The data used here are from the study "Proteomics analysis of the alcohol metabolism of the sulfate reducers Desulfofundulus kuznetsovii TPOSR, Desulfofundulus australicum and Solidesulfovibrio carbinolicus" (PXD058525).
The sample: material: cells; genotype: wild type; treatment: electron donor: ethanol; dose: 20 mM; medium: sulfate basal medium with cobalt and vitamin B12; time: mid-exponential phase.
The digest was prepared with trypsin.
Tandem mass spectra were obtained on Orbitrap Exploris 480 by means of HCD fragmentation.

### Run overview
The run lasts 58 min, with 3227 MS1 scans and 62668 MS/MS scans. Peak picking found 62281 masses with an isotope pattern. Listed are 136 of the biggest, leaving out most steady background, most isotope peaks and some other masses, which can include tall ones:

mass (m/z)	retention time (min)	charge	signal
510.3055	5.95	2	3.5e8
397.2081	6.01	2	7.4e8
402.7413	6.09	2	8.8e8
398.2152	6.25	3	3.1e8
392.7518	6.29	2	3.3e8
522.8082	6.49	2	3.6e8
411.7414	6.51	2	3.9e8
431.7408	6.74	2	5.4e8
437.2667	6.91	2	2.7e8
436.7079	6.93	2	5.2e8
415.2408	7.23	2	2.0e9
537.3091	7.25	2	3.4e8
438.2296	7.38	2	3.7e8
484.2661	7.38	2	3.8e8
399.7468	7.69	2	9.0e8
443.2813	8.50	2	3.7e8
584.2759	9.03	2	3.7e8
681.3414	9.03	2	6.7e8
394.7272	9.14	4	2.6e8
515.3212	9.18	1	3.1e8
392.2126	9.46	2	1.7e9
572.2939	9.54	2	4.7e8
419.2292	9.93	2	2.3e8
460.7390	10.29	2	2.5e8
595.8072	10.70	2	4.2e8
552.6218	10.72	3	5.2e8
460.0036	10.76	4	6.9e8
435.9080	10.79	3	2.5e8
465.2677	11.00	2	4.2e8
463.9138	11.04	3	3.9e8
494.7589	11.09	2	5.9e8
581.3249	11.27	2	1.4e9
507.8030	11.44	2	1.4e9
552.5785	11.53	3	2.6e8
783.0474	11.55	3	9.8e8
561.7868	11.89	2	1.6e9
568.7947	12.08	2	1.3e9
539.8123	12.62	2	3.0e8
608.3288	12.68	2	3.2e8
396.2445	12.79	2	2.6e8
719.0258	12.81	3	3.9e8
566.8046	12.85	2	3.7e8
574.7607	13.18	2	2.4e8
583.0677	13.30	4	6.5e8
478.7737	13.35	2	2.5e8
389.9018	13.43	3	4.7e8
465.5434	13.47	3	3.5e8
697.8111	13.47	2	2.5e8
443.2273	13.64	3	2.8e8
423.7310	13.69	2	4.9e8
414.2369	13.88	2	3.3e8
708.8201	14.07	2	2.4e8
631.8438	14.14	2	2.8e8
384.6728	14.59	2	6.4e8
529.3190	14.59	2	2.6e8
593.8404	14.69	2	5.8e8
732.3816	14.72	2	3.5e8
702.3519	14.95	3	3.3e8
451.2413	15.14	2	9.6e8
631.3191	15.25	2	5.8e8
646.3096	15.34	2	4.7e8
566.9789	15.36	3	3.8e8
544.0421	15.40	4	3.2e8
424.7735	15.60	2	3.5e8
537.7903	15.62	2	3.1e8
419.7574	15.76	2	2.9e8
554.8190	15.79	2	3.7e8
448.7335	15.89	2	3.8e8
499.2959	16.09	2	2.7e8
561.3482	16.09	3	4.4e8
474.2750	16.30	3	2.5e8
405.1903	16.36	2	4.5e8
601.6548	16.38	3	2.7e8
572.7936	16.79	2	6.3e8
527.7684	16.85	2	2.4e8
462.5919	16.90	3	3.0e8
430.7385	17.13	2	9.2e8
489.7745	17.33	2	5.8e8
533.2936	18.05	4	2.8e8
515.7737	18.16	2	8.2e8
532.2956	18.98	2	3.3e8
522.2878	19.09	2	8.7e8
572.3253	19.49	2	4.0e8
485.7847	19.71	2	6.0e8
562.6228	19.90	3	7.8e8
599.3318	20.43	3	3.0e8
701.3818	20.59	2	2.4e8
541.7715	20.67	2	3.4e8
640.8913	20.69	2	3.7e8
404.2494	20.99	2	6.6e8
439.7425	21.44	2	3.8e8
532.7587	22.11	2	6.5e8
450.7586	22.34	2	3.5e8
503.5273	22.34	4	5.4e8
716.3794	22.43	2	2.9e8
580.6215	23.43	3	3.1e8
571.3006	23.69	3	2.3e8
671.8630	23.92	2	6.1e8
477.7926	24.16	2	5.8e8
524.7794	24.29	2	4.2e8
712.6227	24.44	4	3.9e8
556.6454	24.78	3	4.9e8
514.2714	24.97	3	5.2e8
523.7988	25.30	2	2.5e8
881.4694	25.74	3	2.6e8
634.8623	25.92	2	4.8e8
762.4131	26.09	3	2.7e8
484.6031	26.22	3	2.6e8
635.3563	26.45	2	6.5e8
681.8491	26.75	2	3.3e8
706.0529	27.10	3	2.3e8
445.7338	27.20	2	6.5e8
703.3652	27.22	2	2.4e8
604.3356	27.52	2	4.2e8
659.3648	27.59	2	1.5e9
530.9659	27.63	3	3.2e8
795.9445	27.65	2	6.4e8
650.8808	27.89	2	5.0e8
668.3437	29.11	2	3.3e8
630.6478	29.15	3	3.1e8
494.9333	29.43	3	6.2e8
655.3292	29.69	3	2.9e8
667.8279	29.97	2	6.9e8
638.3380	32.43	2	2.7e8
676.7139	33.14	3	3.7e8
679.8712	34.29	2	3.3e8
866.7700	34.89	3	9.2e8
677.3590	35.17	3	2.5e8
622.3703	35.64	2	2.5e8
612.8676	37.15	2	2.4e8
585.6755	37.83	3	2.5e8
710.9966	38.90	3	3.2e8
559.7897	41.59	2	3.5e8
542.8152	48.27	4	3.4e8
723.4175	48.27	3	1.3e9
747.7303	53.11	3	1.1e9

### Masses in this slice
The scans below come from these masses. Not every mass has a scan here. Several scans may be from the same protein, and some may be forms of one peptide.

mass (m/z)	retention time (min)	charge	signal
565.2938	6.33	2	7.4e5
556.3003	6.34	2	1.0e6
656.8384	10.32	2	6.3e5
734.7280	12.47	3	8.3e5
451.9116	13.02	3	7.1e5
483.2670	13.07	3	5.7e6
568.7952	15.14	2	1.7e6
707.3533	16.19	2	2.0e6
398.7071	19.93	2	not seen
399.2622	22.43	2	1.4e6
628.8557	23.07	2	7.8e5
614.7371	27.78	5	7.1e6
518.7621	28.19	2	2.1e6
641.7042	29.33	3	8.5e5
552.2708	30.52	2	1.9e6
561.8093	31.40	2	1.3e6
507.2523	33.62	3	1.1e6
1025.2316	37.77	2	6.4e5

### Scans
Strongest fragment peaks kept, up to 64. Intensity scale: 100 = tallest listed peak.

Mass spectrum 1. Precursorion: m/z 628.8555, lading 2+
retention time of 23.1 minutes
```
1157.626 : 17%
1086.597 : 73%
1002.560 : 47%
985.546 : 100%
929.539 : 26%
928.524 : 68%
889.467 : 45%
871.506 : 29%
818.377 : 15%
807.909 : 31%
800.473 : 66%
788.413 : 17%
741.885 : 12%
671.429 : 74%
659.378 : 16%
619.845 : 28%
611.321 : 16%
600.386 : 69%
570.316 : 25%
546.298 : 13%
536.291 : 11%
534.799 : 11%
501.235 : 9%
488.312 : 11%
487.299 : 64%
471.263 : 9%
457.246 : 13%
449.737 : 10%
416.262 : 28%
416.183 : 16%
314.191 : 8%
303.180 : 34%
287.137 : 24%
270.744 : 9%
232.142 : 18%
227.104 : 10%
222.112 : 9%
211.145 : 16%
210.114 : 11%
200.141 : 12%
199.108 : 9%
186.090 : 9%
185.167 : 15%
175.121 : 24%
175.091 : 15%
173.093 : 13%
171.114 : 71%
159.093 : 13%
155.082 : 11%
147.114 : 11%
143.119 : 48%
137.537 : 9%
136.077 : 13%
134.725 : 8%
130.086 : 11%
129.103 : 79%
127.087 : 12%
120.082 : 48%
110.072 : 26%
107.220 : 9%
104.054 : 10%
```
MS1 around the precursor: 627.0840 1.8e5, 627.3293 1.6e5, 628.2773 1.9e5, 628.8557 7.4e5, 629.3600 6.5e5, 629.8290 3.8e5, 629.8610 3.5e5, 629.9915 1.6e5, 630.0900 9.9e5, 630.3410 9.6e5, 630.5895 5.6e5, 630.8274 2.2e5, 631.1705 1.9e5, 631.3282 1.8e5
Peak annotations: a2 (143.119), int AT-18 (155.082), b2 (171.114), int AT (173.093), y1 (175.121), int GGA (186.090), y2 (232.142), int ATGG (287.137), y3 (303.180), y4 (416.262), b6 (457.246), y5 (487.299), y12-18(2+) (534.799), y13-18(2+) (570.316), y6 (600.386), precursor-18(2+) (619.845), y7 (671.429), y8 (800.473), y9 (871.506), y10 (928.524), y11 (985.546), y12 (1086.597), y13 (1157.626)
Leading candidate: VATGGAEALALAGR
Estimated confidence: almost certain
Protein: histidine kinase (C3Y92_15420, A0A4P6HMT5, Solidesulfovibrio carbinolicus)

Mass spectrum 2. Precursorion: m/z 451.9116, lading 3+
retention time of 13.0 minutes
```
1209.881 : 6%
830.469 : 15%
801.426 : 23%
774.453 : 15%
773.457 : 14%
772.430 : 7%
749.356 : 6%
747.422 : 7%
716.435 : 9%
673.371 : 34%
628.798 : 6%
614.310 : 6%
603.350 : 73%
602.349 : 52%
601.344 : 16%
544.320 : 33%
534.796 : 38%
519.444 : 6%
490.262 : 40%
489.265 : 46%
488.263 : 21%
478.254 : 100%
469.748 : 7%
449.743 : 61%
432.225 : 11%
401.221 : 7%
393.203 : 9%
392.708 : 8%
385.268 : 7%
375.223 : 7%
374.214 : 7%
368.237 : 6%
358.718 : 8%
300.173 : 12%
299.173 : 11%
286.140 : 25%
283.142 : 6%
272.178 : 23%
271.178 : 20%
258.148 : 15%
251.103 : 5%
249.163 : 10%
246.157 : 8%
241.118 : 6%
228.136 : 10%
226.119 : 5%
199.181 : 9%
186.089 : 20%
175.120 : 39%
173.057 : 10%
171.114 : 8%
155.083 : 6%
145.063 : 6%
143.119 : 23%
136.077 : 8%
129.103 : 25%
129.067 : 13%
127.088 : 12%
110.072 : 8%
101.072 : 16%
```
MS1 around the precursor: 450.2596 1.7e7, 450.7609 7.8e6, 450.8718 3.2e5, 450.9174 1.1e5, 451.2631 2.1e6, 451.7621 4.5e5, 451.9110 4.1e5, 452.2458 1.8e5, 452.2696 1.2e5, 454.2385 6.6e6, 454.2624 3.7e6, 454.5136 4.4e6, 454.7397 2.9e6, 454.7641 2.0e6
Peak annotations: immonium Q (101.072), a2 (145.063), b2 (173.057), y1 (175.120), a3 (258.148), int GPQ (283.142), b3 (286.140), y7-17(2+) (392.708), y7(2+) (401.221), y8(2+) (449.743), y9-17(2+) (469.748), y9(2+) (478.254), y10(2+) (534.796), y5 (544.320), y6 (673.371), y7 (801.426)
Leading candidate: DGLLGPQEGSKPR
Estimated confidence: almost certain
Protein: Cell division protein FtsK (C3Y92_11550, A0A4P6HL10, Solidesulfovibrio carbinolicus)

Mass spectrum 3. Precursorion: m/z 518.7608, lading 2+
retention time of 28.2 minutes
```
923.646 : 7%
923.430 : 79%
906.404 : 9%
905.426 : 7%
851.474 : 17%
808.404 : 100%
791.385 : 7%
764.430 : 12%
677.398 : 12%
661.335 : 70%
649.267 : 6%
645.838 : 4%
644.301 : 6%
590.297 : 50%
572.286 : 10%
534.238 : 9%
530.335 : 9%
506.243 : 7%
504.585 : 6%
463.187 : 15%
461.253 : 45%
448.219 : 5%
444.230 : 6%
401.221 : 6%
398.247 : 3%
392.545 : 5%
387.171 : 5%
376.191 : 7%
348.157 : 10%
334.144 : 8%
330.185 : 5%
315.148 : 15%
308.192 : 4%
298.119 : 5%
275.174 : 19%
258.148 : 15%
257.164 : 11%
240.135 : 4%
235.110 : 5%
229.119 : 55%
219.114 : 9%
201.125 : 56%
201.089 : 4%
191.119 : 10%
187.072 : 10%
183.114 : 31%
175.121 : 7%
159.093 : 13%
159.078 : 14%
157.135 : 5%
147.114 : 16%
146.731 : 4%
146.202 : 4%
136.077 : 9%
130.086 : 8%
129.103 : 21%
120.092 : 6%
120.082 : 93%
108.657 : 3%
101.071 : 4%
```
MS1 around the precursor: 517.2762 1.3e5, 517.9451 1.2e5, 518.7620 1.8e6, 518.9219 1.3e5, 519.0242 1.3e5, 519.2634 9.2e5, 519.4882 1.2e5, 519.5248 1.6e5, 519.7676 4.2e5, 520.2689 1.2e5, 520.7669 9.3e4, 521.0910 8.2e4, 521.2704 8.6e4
Peak annotations: immonium Q (101.071), immonium F (120.082), y1-18 (129.103), y1-17 (130.086), y1 (147.114), immonium W (159.093), int FA-28 (191.119), int AE (201.089), a2 (201.125), int FA (219.114), b2 (229.119), y2-18 (257.164), y2-17 (258.148), y2 (275.174), int WQ (315.148), int DFA (334.144), int FAE (348.157), b3 (376.191), int AEW (387.171), y3-17 (444.230), y3 (461.253), int DFAE (463.187), int FAEW (534.238), y4-18 (572.286), y4 (590.297), y5-17 (644.301), y5 (661.335), y6-17 (791.385), y6 (808.404), y7-18 (905.426), y7-17 (906.404), y7 (923.430)
Leading candidate: LDFAEWQK
Estimated confidence: almost certain
Protein: Cell division protein FtsK (C3Y92_11550, A0A4P6HL10, Solidesulfovibrio carbinolicus)

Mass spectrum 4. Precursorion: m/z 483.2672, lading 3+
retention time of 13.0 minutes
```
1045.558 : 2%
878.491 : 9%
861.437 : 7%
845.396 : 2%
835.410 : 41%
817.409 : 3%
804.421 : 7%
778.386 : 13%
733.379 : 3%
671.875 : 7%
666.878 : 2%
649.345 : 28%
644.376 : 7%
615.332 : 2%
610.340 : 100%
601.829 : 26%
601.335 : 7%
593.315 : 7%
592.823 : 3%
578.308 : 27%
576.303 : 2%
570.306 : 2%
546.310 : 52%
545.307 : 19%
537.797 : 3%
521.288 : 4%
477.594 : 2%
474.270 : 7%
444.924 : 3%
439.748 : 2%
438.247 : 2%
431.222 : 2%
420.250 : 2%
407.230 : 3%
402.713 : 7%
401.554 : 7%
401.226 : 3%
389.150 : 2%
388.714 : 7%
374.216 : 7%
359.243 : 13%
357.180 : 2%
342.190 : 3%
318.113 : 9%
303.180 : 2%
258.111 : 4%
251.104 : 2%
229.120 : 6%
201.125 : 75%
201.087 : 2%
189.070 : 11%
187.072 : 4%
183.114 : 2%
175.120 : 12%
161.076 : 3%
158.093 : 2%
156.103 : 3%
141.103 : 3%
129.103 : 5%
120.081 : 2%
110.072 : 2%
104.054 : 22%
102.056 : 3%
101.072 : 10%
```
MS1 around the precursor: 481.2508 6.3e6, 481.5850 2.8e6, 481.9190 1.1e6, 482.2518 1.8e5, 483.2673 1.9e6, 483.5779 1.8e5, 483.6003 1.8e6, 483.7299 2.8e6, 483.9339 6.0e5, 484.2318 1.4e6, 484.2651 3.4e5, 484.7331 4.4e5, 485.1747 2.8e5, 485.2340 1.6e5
Peak annotations: immonium Q (101.072), immonium H (110.072), y1-17 (158.093), y1 (175.120), int AD (187.072), a2 (201.125), b2 (229.120), int QGR (342.190), b3 (357.180), y3 (359.243), b7(2+) (402.713), y11(3+) (407.230), y8(2+) (439.748), y12(3+) (444.924), y4 (474.270), precursor-17(3+) (477.594), y10-17(2+) (537.797), y5 (545.307), y10(2+) (546.310), b5 (570.306), y11-18(2+) (601.335), y11(2+) (610.340), y6 (644.376), b6-18 (649.345), y12(2+) (666.878), b7 (804.421), y8 (878.491)
Leading candidate: DIQGRPHVADLAR
Estimated confidence: almost certain
Protein: Cell division protein FtsK (C3Y92_11550, A0A4P6HL10, Solidesulfovibrio carbinolicus)

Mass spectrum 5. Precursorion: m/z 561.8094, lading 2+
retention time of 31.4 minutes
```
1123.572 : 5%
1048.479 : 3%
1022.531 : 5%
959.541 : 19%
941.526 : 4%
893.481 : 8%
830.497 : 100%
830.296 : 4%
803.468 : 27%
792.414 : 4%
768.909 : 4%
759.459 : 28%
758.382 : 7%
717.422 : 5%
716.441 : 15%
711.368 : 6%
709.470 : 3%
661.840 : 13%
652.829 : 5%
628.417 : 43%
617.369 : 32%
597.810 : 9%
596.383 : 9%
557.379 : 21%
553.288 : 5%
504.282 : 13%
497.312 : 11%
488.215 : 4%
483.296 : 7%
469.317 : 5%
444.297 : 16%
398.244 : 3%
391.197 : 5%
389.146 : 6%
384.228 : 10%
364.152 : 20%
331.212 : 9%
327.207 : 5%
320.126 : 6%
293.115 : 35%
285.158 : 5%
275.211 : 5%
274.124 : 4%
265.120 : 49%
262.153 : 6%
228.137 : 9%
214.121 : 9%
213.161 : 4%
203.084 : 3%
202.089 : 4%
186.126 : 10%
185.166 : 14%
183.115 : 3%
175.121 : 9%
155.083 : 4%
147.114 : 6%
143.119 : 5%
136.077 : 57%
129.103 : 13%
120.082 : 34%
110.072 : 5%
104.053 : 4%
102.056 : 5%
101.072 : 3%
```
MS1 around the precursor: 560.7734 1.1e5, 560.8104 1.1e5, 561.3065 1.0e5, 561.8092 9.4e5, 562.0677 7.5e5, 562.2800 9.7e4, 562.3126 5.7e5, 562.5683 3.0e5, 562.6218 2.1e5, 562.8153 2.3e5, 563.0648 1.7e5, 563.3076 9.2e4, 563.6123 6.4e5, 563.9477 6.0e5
Peak annotations: immonium E (102.056), immonium M (104.053), immonium Y (136.077), y1 (175.121), int AM (203.084), a2 (265.120), int AMA (274.124), b2 (293.115), y3 (331.212), b3 (364.152), y4 (444.297), precursor-17(2+) (553.288), y5 (557.379), y6 (628.417), y7 (759.459), y8 (830.497), y9-18 (941.526), y9 (959.541)
Leading candidate: YEAMALLGVR
Estimated confidence: highly likely
Protein: Cell division protein FtsK (C3Y92_11550, A0A4P6HL10, Solidesulfovibrio carbinolicus)
Likely also present: IVGGVAVINVGAATETEMKEKK (4+, m/z 561.82): y1 (147.114), b2 (213.161), y2 (275.211), b4 (327.207), b6 (497.312), b7 (596.383), b8 (709.470), y7 (893.481), y8 (1022.531), y9 (1123.572)

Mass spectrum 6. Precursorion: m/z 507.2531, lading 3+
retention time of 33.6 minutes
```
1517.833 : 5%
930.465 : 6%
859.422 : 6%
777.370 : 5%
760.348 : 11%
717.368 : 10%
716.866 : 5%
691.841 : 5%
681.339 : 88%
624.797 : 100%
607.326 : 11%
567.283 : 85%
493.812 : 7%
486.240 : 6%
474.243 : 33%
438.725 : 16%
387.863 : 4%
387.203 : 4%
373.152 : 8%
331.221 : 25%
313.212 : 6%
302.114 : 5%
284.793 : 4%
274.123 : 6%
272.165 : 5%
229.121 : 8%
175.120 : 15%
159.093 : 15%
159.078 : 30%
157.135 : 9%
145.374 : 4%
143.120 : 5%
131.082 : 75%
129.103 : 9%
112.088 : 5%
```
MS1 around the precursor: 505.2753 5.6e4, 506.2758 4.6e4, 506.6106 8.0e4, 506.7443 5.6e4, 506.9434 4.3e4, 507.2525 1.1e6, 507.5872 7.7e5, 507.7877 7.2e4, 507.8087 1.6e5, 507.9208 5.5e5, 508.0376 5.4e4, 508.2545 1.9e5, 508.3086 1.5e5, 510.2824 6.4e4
Peak annotations: immonium R-17 (112.088), a2 (131.082), b2 (159.078), immonium W (159.093), y1 (175.120), int LD (229.121), b3 (272.165), int DW-28 (274.123), int DW (302.114), y2-18 (313.212), y2 (331.221), int DWA (373.152), y7(2+) (438.725), y8(2+) (474.243), int ALDW (486.240), y9(2+) (567.283), y10(2+) (624.797), y11(2+) (681.339), y12(2+) (716.866), y6-17 (760.348), y6 (777.370), y7-17 (859.422)
Leading candidate: SALDWAVAEMDRR
Estimated confidence: almost certain
Protein: Cell division protein FtsK (C3Y92_11550, A0A4P6HL10, Solidesulfovibrio carbinolicus)

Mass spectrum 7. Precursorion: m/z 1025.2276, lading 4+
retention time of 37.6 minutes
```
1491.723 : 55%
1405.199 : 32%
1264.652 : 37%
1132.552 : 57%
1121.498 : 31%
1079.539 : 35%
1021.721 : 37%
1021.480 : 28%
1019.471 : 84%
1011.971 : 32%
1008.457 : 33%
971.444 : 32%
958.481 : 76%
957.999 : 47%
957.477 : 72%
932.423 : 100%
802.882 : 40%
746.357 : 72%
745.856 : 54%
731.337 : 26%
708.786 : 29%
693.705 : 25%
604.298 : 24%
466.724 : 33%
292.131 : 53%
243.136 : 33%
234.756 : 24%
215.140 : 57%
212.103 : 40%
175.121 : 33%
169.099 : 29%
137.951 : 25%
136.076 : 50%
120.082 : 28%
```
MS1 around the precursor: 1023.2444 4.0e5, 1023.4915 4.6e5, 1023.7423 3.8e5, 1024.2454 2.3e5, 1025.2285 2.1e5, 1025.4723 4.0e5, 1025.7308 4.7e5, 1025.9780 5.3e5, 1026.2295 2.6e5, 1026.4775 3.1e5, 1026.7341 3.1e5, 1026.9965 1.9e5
Peak annotations: none made
Leading candidate: no confident match

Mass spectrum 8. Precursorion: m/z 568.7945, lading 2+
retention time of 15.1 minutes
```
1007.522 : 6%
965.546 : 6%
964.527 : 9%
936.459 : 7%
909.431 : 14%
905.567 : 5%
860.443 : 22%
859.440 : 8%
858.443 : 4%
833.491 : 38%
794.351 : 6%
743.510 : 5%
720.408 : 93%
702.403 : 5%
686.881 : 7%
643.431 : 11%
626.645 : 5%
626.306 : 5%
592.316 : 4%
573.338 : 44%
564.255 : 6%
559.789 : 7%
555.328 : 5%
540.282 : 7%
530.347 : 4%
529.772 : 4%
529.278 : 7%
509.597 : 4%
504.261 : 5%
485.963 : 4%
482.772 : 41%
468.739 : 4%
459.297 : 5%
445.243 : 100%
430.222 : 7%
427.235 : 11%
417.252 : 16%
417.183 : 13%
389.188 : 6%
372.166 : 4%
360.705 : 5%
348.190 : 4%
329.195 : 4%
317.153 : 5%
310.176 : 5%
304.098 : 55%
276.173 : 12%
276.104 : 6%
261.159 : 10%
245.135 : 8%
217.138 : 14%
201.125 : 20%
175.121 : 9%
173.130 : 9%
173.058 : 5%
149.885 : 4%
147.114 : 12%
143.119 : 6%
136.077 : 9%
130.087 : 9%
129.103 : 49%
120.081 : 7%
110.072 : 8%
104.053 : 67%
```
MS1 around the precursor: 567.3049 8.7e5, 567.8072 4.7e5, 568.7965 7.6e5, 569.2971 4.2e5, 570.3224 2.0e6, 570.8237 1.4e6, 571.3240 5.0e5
Peak annotations: immonium M (104.053), immonium F (120.081), y1-18 (129.103), y1-17 (130.087), y1 (147.114), b2 (173.058), int ML-28 (217.138), int ML (245.135), y3 (261.159), a3 (276.104), int FK (276.173), b3 (304.098), y4 (348.190), y7(2+) (360.705), a4 (389.188), b4 (417.183), y8(2+) (417.252), y5-18 (427.235), y5 (445.243), y9(2+) (482.772), y10(2+) (540.282), y6-18 (555.328), precursor-18(2+) (559.789), b5 (564.255), y6 (573.338), y7-18 (702.403), y7 (720.408), y8 (833.491), y9 (964.527)
Leading candidate: GDMLFKPSGGK
Estimated confidence: almost certain
Protein: Cell division protein FtsK (C3Y92_11550, A0A4P6HL10, Solidesulfovibrio carbinolicus)

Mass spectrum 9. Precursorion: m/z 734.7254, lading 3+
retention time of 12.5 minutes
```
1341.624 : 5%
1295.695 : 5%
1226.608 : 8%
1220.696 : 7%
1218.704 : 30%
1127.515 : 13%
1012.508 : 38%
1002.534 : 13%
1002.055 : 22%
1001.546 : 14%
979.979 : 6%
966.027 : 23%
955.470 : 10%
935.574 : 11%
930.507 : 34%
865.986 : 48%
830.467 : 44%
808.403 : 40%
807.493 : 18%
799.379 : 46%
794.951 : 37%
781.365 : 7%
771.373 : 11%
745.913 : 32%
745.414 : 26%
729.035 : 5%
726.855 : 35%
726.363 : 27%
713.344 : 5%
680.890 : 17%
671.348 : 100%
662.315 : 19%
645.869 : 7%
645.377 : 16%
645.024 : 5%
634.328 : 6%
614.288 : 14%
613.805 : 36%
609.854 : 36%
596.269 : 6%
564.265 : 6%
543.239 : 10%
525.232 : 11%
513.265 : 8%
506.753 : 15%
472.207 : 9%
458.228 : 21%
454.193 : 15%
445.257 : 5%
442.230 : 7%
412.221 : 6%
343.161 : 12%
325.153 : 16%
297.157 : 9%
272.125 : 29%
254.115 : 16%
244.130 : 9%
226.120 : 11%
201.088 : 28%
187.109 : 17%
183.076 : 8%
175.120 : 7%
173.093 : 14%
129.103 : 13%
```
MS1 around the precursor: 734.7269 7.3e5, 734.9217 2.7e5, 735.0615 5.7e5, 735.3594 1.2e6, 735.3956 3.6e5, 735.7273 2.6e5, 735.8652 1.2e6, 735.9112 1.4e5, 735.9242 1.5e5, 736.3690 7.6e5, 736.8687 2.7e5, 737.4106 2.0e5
Peak annotations: a2 (173.093), b2-18 (183.076), y2 (187.109), b2 (201.088), a3 (244.130), b3-18 (254.115), b3 (272.125), b4-18 (325.153), b4 (343.161), int PADK (412.221), b5-18 (454.193), b5 (472.207), b6-18 (525.232), b6 (543.239), b7-18 (596.269), y12(2+) (609.854), b7 (614.288), y13(2+) (645.377), y14(2+) (680.890), b8 (713.344), y15(2+) (745.414), y15(2+) 13C (745.913), y16(2+) (794.951), y8 (807.493), y17(2+) (830.467), y18(2+) (865.986), y19(2+) (930.507), y9 (935.574), y20(2+) (966.027), y21(2+) (1001.546), y21(2+) 13C (1002.055), y12 (1218.704)
Leading candidate: EAAAEAAVEAAPADKPARPAKPA
Estimated confidence: almost certain
Protein: Cell division protein FtsK (C3Y92_11550, A0A4P6HL10, Solidesulfovibrio carbinolicus)

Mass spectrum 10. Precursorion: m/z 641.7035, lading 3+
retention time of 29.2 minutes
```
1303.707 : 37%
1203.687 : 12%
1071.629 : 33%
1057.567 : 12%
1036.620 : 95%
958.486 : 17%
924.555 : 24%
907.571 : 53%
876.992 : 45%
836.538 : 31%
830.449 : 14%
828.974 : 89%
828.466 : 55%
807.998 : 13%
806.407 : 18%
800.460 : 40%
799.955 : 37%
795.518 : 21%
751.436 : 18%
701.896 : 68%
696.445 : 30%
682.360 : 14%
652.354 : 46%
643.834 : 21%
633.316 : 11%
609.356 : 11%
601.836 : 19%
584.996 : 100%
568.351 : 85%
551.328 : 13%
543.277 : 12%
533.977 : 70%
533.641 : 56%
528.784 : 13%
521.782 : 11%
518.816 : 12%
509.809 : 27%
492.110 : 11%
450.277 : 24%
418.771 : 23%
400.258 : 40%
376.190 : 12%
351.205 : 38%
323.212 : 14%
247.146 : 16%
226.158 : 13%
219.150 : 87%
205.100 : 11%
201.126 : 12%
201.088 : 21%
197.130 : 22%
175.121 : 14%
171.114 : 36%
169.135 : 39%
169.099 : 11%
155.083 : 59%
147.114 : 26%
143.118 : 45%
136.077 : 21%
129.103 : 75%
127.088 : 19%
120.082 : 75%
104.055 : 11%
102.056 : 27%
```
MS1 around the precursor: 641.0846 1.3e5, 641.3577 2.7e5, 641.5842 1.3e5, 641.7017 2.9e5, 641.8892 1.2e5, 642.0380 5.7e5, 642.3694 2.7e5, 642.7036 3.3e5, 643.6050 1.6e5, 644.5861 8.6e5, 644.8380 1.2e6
Peak annotations: immonium E (102.056), immonium M (104.055), immonium F (120.082), y1-18 (129.103), a2 (143.118), y1 (147.114), b2 (171.114), int PGPV (351.205), int FEV (376.190), y4 (400.258), int PGPVV (450.277), y6-17 (551.328), y6 (568.351), y17(3+) (584.996), y11(2+) (601.836), y12(2+) (652.354), y7 (696.445), y13(2+) (701.896), y14(2+) (751.436), y8 (795.518), y15(2+) (799.955), y15(2+) 13C (800.460), y16(2+) (828.466), y16(2+) 13C (828.974), b17-18(2+) (830.449), y17(2+) (876.992), y9 (924.555), y10 (1071.629), y12 (1303.707)
Leading candidate: VAPGPVVTMFEVKPAPGVK
Estimated confidence: almost certain
Protein: Cell division protein FtsK (C3Y92_11550, A0A4P6HL10, Solidesulfovibrio carbinolicus)

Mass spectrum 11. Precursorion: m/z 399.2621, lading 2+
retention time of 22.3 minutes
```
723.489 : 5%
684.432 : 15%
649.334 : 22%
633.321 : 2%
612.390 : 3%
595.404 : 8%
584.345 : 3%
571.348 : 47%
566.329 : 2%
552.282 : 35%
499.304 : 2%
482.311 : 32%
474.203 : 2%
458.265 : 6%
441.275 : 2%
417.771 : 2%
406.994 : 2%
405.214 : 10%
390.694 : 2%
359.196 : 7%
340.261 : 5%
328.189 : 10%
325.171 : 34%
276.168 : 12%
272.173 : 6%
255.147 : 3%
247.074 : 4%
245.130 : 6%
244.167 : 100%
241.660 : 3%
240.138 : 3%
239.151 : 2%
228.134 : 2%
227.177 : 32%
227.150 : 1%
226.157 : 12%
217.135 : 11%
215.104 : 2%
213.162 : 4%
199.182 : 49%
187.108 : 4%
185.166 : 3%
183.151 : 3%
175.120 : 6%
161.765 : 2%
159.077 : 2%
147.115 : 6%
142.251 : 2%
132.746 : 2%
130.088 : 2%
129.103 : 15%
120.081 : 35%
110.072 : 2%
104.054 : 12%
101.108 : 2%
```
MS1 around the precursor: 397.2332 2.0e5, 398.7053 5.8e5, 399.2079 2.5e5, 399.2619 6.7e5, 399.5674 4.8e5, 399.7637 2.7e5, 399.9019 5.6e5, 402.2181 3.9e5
Peak annotations: immonium K (101.108), y1-18 (129.103), y1-17 (130.088), y1 (147.115), int LV-28 (185.166), int VD-28 (187.108), a2 (199.182), int LV (213.162), int VD (215.104), y2-18 (226.157), b2 (227.177), y2 (244.167), int LVD (328.189), b3 (340.261), y3 (359.196), int LLVD (441.275), y4 (458.265), y5 (571.348), y6 (684.432)
Leading candidate: LLLVDPK
Estimated confidence: almost certain
Protein: Cell division protein FtsK (C3Y92_11550, A0A4P6HL10, Solidesulfovibrio carbinolicus)

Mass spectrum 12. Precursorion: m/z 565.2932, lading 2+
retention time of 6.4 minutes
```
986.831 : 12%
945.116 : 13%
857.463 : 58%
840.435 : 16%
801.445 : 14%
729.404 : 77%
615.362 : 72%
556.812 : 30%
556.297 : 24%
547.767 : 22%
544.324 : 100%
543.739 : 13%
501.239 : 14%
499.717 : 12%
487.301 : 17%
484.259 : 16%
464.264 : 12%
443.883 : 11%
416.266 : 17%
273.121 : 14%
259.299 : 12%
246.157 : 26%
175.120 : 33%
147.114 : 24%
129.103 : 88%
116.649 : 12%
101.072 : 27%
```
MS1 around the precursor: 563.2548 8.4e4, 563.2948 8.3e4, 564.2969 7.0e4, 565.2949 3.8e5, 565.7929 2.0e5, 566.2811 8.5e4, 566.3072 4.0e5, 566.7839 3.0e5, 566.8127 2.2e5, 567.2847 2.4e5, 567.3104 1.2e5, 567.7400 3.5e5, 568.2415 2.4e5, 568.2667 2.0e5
Peak annotations: immonium Q (101.072), y1 (175.120), y2 (246.157), b3 (273.121), y4 (416.266), y5 (487.301), y6 (544.324), y7 (615.362), y8 (729.404), y9-17 (840.435), y9 (857.463)
Leading candidate: GSQQNAGAAVAR
Estimated confidence: almost certain
Protein: Glycosyl transferase family 2 (C3Y92_16685, A0A4P6HNH5, Solidesulfovibrio carbinolicus)

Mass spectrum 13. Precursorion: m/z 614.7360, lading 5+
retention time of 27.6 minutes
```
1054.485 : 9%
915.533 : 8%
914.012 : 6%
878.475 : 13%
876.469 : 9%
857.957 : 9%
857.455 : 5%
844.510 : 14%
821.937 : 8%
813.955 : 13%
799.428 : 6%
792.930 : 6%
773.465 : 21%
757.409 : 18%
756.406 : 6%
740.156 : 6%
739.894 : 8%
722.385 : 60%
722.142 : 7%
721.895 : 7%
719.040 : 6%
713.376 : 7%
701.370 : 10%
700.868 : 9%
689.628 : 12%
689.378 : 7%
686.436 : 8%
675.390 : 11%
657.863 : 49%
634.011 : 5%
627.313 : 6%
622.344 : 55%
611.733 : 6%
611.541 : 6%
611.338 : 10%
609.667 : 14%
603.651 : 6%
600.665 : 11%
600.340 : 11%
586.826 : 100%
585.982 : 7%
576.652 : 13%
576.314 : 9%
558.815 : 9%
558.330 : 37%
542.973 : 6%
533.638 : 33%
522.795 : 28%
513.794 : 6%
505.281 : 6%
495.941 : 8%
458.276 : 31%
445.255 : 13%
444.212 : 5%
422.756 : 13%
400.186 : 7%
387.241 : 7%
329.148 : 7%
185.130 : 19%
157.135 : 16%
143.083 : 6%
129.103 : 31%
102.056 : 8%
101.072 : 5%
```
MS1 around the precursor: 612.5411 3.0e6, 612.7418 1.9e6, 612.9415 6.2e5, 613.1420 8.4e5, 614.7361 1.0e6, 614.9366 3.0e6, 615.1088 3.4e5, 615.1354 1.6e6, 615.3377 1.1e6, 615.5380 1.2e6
Peak annotations: immonium E (102.056), y6(2+) (387.241), y7(2+) (422.756), y8(2+) (458.276), y9-18(2+) (513.794), y9(2+) (522.795), b5 (576.314), y5-17 (600.340), precursor-17(5+) (611.338), precursor-17(5+) 13C (611.541), b20(3+) (719.040), y14-18(2+) (722.385), b13(2+) (756.406), y6 (773.465), y7 (844.510), y8 (915.533)
Leading candidate: GEYLLFLHADT[Dehydrated]RLPAGAFAEAARLLDTR
Estimated confidence: less likely
Could also be: GEYLLFLHAD[Dehydrated]TRLPAGAFAEAARLLDTR, less likely
Too few site-determining ions to place the modification firmly.
Protein: Glycosyl transferase family 2 (C3Y92_16685, A0A4P6HNH5, Solidesulfovibrio carbinolicus), if the peptide is right

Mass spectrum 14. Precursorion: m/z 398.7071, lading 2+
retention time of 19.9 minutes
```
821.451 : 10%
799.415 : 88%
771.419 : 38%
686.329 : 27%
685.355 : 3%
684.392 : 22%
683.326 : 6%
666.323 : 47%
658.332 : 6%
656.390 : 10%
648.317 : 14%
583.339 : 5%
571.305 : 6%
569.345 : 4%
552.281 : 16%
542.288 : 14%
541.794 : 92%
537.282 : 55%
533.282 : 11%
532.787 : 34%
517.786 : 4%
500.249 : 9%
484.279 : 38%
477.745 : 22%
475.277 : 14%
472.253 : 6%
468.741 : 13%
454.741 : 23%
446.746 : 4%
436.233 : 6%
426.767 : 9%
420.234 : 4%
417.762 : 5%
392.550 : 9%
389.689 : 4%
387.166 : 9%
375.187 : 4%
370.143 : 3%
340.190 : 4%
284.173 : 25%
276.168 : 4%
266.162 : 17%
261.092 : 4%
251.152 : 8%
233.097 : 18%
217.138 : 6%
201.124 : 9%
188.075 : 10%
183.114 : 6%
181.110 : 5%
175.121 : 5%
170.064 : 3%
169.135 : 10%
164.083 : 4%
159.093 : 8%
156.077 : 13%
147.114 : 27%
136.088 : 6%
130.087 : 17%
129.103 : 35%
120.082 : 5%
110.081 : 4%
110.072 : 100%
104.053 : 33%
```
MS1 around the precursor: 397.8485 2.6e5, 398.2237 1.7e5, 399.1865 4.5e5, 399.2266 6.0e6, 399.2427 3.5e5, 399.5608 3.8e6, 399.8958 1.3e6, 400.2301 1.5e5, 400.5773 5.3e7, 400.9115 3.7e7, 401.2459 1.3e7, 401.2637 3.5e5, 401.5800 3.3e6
Peak annotations: none made
Leading candidate: unidentified

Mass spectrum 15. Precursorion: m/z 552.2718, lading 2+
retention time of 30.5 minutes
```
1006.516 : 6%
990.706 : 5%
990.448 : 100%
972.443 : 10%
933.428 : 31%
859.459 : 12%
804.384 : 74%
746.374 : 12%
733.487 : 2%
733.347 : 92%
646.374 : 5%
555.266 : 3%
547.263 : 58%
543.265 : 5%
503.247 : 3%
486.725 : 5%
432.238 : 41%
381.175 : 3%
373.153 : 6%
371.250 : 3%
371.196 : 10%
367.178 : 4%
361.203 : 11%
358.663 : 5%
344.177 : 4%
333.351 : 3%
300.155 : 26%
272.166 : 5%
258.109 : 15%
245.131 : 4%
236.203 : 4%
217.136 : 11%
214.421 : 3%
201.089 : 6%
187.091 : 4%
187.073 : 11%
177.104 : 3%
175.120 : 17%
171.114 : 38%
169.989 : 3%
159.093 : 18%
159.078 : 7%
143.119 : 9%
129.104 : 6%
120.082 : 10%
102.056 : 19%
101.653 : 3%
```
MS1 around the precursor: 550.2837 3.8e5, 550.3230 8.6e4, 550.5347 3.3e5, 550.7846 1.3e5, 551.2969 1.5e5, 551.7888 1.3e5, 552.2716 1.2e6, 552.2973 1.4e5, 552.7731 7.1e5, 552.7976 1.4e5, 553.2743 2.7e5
Peak annotations: immonium E (102.056), a2 (143.119), int GE-28 (159.078), immonium W (159.093), b2 (171.114), y1 (175.120), int GE (187.073), int EA (201.089), int GEA (258.109), a3 (272.166), b3 (300.155), y2-17 (344.177), y5-17(2+) (358.663), y2 (361.203), y5(2+) (367.178), b4 (371.196), int AWD (373.153), y3 (432.238), y8-18(2+) (486.725), precursor-18(2+) (543.265), y4 (547.263), y5 (733.347), y6 (804.384), y7 (933.428), y8-18 (972.443), y8 (990.448)
Leading candidate: LGEAWDAWR
Estimated confidence: almost certain
Protein: Cell division protein FtsK (C3Y92_11550, A0A4P6HL10, Solidesulfovibrio carbinolicus)

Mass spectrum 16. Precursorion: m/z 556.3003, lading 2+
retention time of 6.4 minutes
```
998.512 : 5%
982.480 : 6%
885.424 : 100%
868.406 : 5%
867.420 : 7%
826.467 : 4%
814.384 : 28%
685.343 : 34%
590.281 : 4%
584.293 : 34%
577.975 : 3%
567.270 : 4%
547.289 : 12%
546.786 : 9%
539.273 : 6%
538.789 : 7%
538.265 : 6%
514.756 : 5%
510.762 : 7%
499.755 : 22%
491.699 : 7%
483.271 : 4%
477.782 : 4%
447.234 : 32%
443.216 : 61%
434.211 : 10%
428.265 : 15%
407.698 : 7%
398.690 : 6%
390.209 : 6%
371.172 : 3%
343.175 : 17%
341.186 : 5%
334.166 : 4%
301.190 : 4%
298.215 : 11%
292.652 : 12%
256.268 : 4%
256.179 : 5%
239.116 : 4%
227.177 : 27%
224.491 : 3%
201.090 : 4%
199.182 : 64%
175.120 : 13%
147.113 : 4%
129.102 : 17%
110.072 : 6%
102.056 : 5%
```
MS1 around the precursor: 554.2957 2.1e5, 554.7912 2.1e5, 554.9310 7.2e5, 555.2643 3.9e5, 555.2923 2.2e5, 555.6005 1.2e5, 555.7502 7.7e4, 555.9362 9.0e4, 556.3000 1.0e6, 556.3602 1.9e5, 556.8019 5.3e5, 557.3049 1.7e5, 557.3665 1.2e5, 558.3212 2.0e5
Peak annotations: immonium E (102.056), immonium H (110.072), y1 (175.120), a2 (199.182), int AE (201.090), b2 (227.177), int TH (239.116), y6(2+) (292.652), b3 (298.215), y7-18(2+) (334.166), y7(2+) (343.175), y4 (390.209), y8-18(2+) (398.690), y8(2+) (407.698), y9-18(2+) (434.211), y9(2+) (443.216), y5 (447.234), y10(2+) (499.755), precursor-18(2+) (547.289), y6-17 (567.270), y6 (584.293), y7 (685.343), y8 (814.384), y9-18 (867.420), y9-17 (868.406), y9 (885.424), y10 (998.512)
Leading candidate: LIAETHGGSAR
Estimated confidence: almost certain
Protein: histidine kinase (C3Y92_15420, A0A4P6HMT5, Solidesulfovibrio carbinolicus)

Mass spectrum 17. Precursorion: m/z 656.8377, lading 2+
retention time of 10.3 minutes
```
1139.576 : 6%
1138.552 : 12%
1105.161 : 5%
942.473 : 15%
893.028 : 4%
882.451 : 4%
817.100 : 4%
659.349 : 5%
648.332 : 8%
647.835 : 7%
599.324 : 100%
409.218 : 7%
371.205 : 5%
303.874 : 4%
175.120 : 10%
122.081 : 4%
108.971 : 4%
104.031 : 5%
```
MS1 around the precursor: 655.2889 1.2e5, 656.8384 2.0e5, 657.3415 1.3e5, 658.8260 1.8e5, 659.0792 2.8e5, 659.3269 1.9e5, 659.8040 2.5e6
Peak annotations: y1 (175.120), b3 (371.205), y12(2+) (599.324), precursor-18(2+) (647.835), precursor-18(2+) 13C (648.332), y7 (659.349), y10 (942.473), b12 (1138.552)
Leading candidate: DVRPGEAVGAADR
Estimated confidence: highly likely
Protein: SPOR domain-containing protein (C3Y92_18400, A0A4P6HSD1, Solidesulfovibrio carbinolicus)

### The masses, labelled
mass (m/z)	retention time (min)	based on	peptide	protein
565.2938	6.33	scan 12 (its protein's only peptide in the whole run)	GSQQNAGAAVAR	Glycosyl transferase family 2 (A0A4P6HNH5) (rests on one peptide)
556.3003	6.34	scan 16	LIAETHGGSAR	histidine kinase (A0A4P6HMT5)
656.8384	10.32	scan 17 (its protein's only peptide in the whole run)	DVRPGEAVGAADR	SPOR domain-containing protein (A0A4P6HSD1) (rests on one peptide)
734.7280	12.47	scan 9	EAAAEAAVEAAPADKPARPAKPA	Cell division protein FtsK (A0A4P6HL10)
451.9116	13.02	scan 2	DGLLGPQEGSKPR	Cell division protein FtsK (A0A4P6HL10)
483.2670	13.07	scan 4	DIQGRPHVADLAR	Cell division protein FtsK (A0A4P6HL10)
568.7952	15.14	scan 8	GDMLFKPSGGK	Cell division protein FtsK (A0A4P6HL10)
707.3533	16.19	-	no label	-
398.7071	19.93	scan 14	no label	-
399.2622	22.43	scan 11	LLLVDPK	Cell division protein FtsK (A0A4P6HL10)
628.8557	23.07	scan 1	VATGGAEALALAGR	histidine kinase (A0A4P6HMT5)
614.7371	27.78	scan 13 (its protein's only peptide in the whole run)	GEYLLFLHADT[Dehydrated]RLPAGAFAEAARLLDTR (only a guess)	Glycosyl transferase family 2 (A0A4P6HNH5), if the peptide is right (rests on one peptide)
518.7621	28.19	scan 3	LDFAEWQK	Cell division protein FtsK (A0A4P6HL10)
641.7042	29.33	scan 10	VAPGPVVTMFEVKPAPGVK	Cell division protein FtsK (A0A4P6HL10)
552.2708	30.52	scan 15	LGEAWDAWR	Cell division protein FtsK (A0A4P6HL10)
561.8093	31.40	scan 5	YEAMALLGVR	Cell division protein FtsK (A0A4P6HL10)
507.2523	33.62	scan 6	SALDWAVAEMDRR	Cell division protein FtsK (A0A4P6HL10)
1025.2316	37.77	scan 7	no label	-

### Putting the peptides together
- Scans 1 and 16: 2 peptides of histidine kinase (C3Y92_15420, A0A4P6HMT5, Solidesulfovibrio carbinolicus). These scans cover residues 35-48 and 340-350 of its 401 residues.
- Scans 2, 3, 4, 5, 6, 8, 9, 10, 11 and 15: 10 peptides of Cell division protein FtsK (C3Y92_11550, A0A4P6HL10, Solidesulfovibrio carbinolicus). These scans cover residues 192-200, 208-230, 375-393, 461-473, 509-515, 541-563, 678-688, 719-726 and 789-801 of its 808 residues.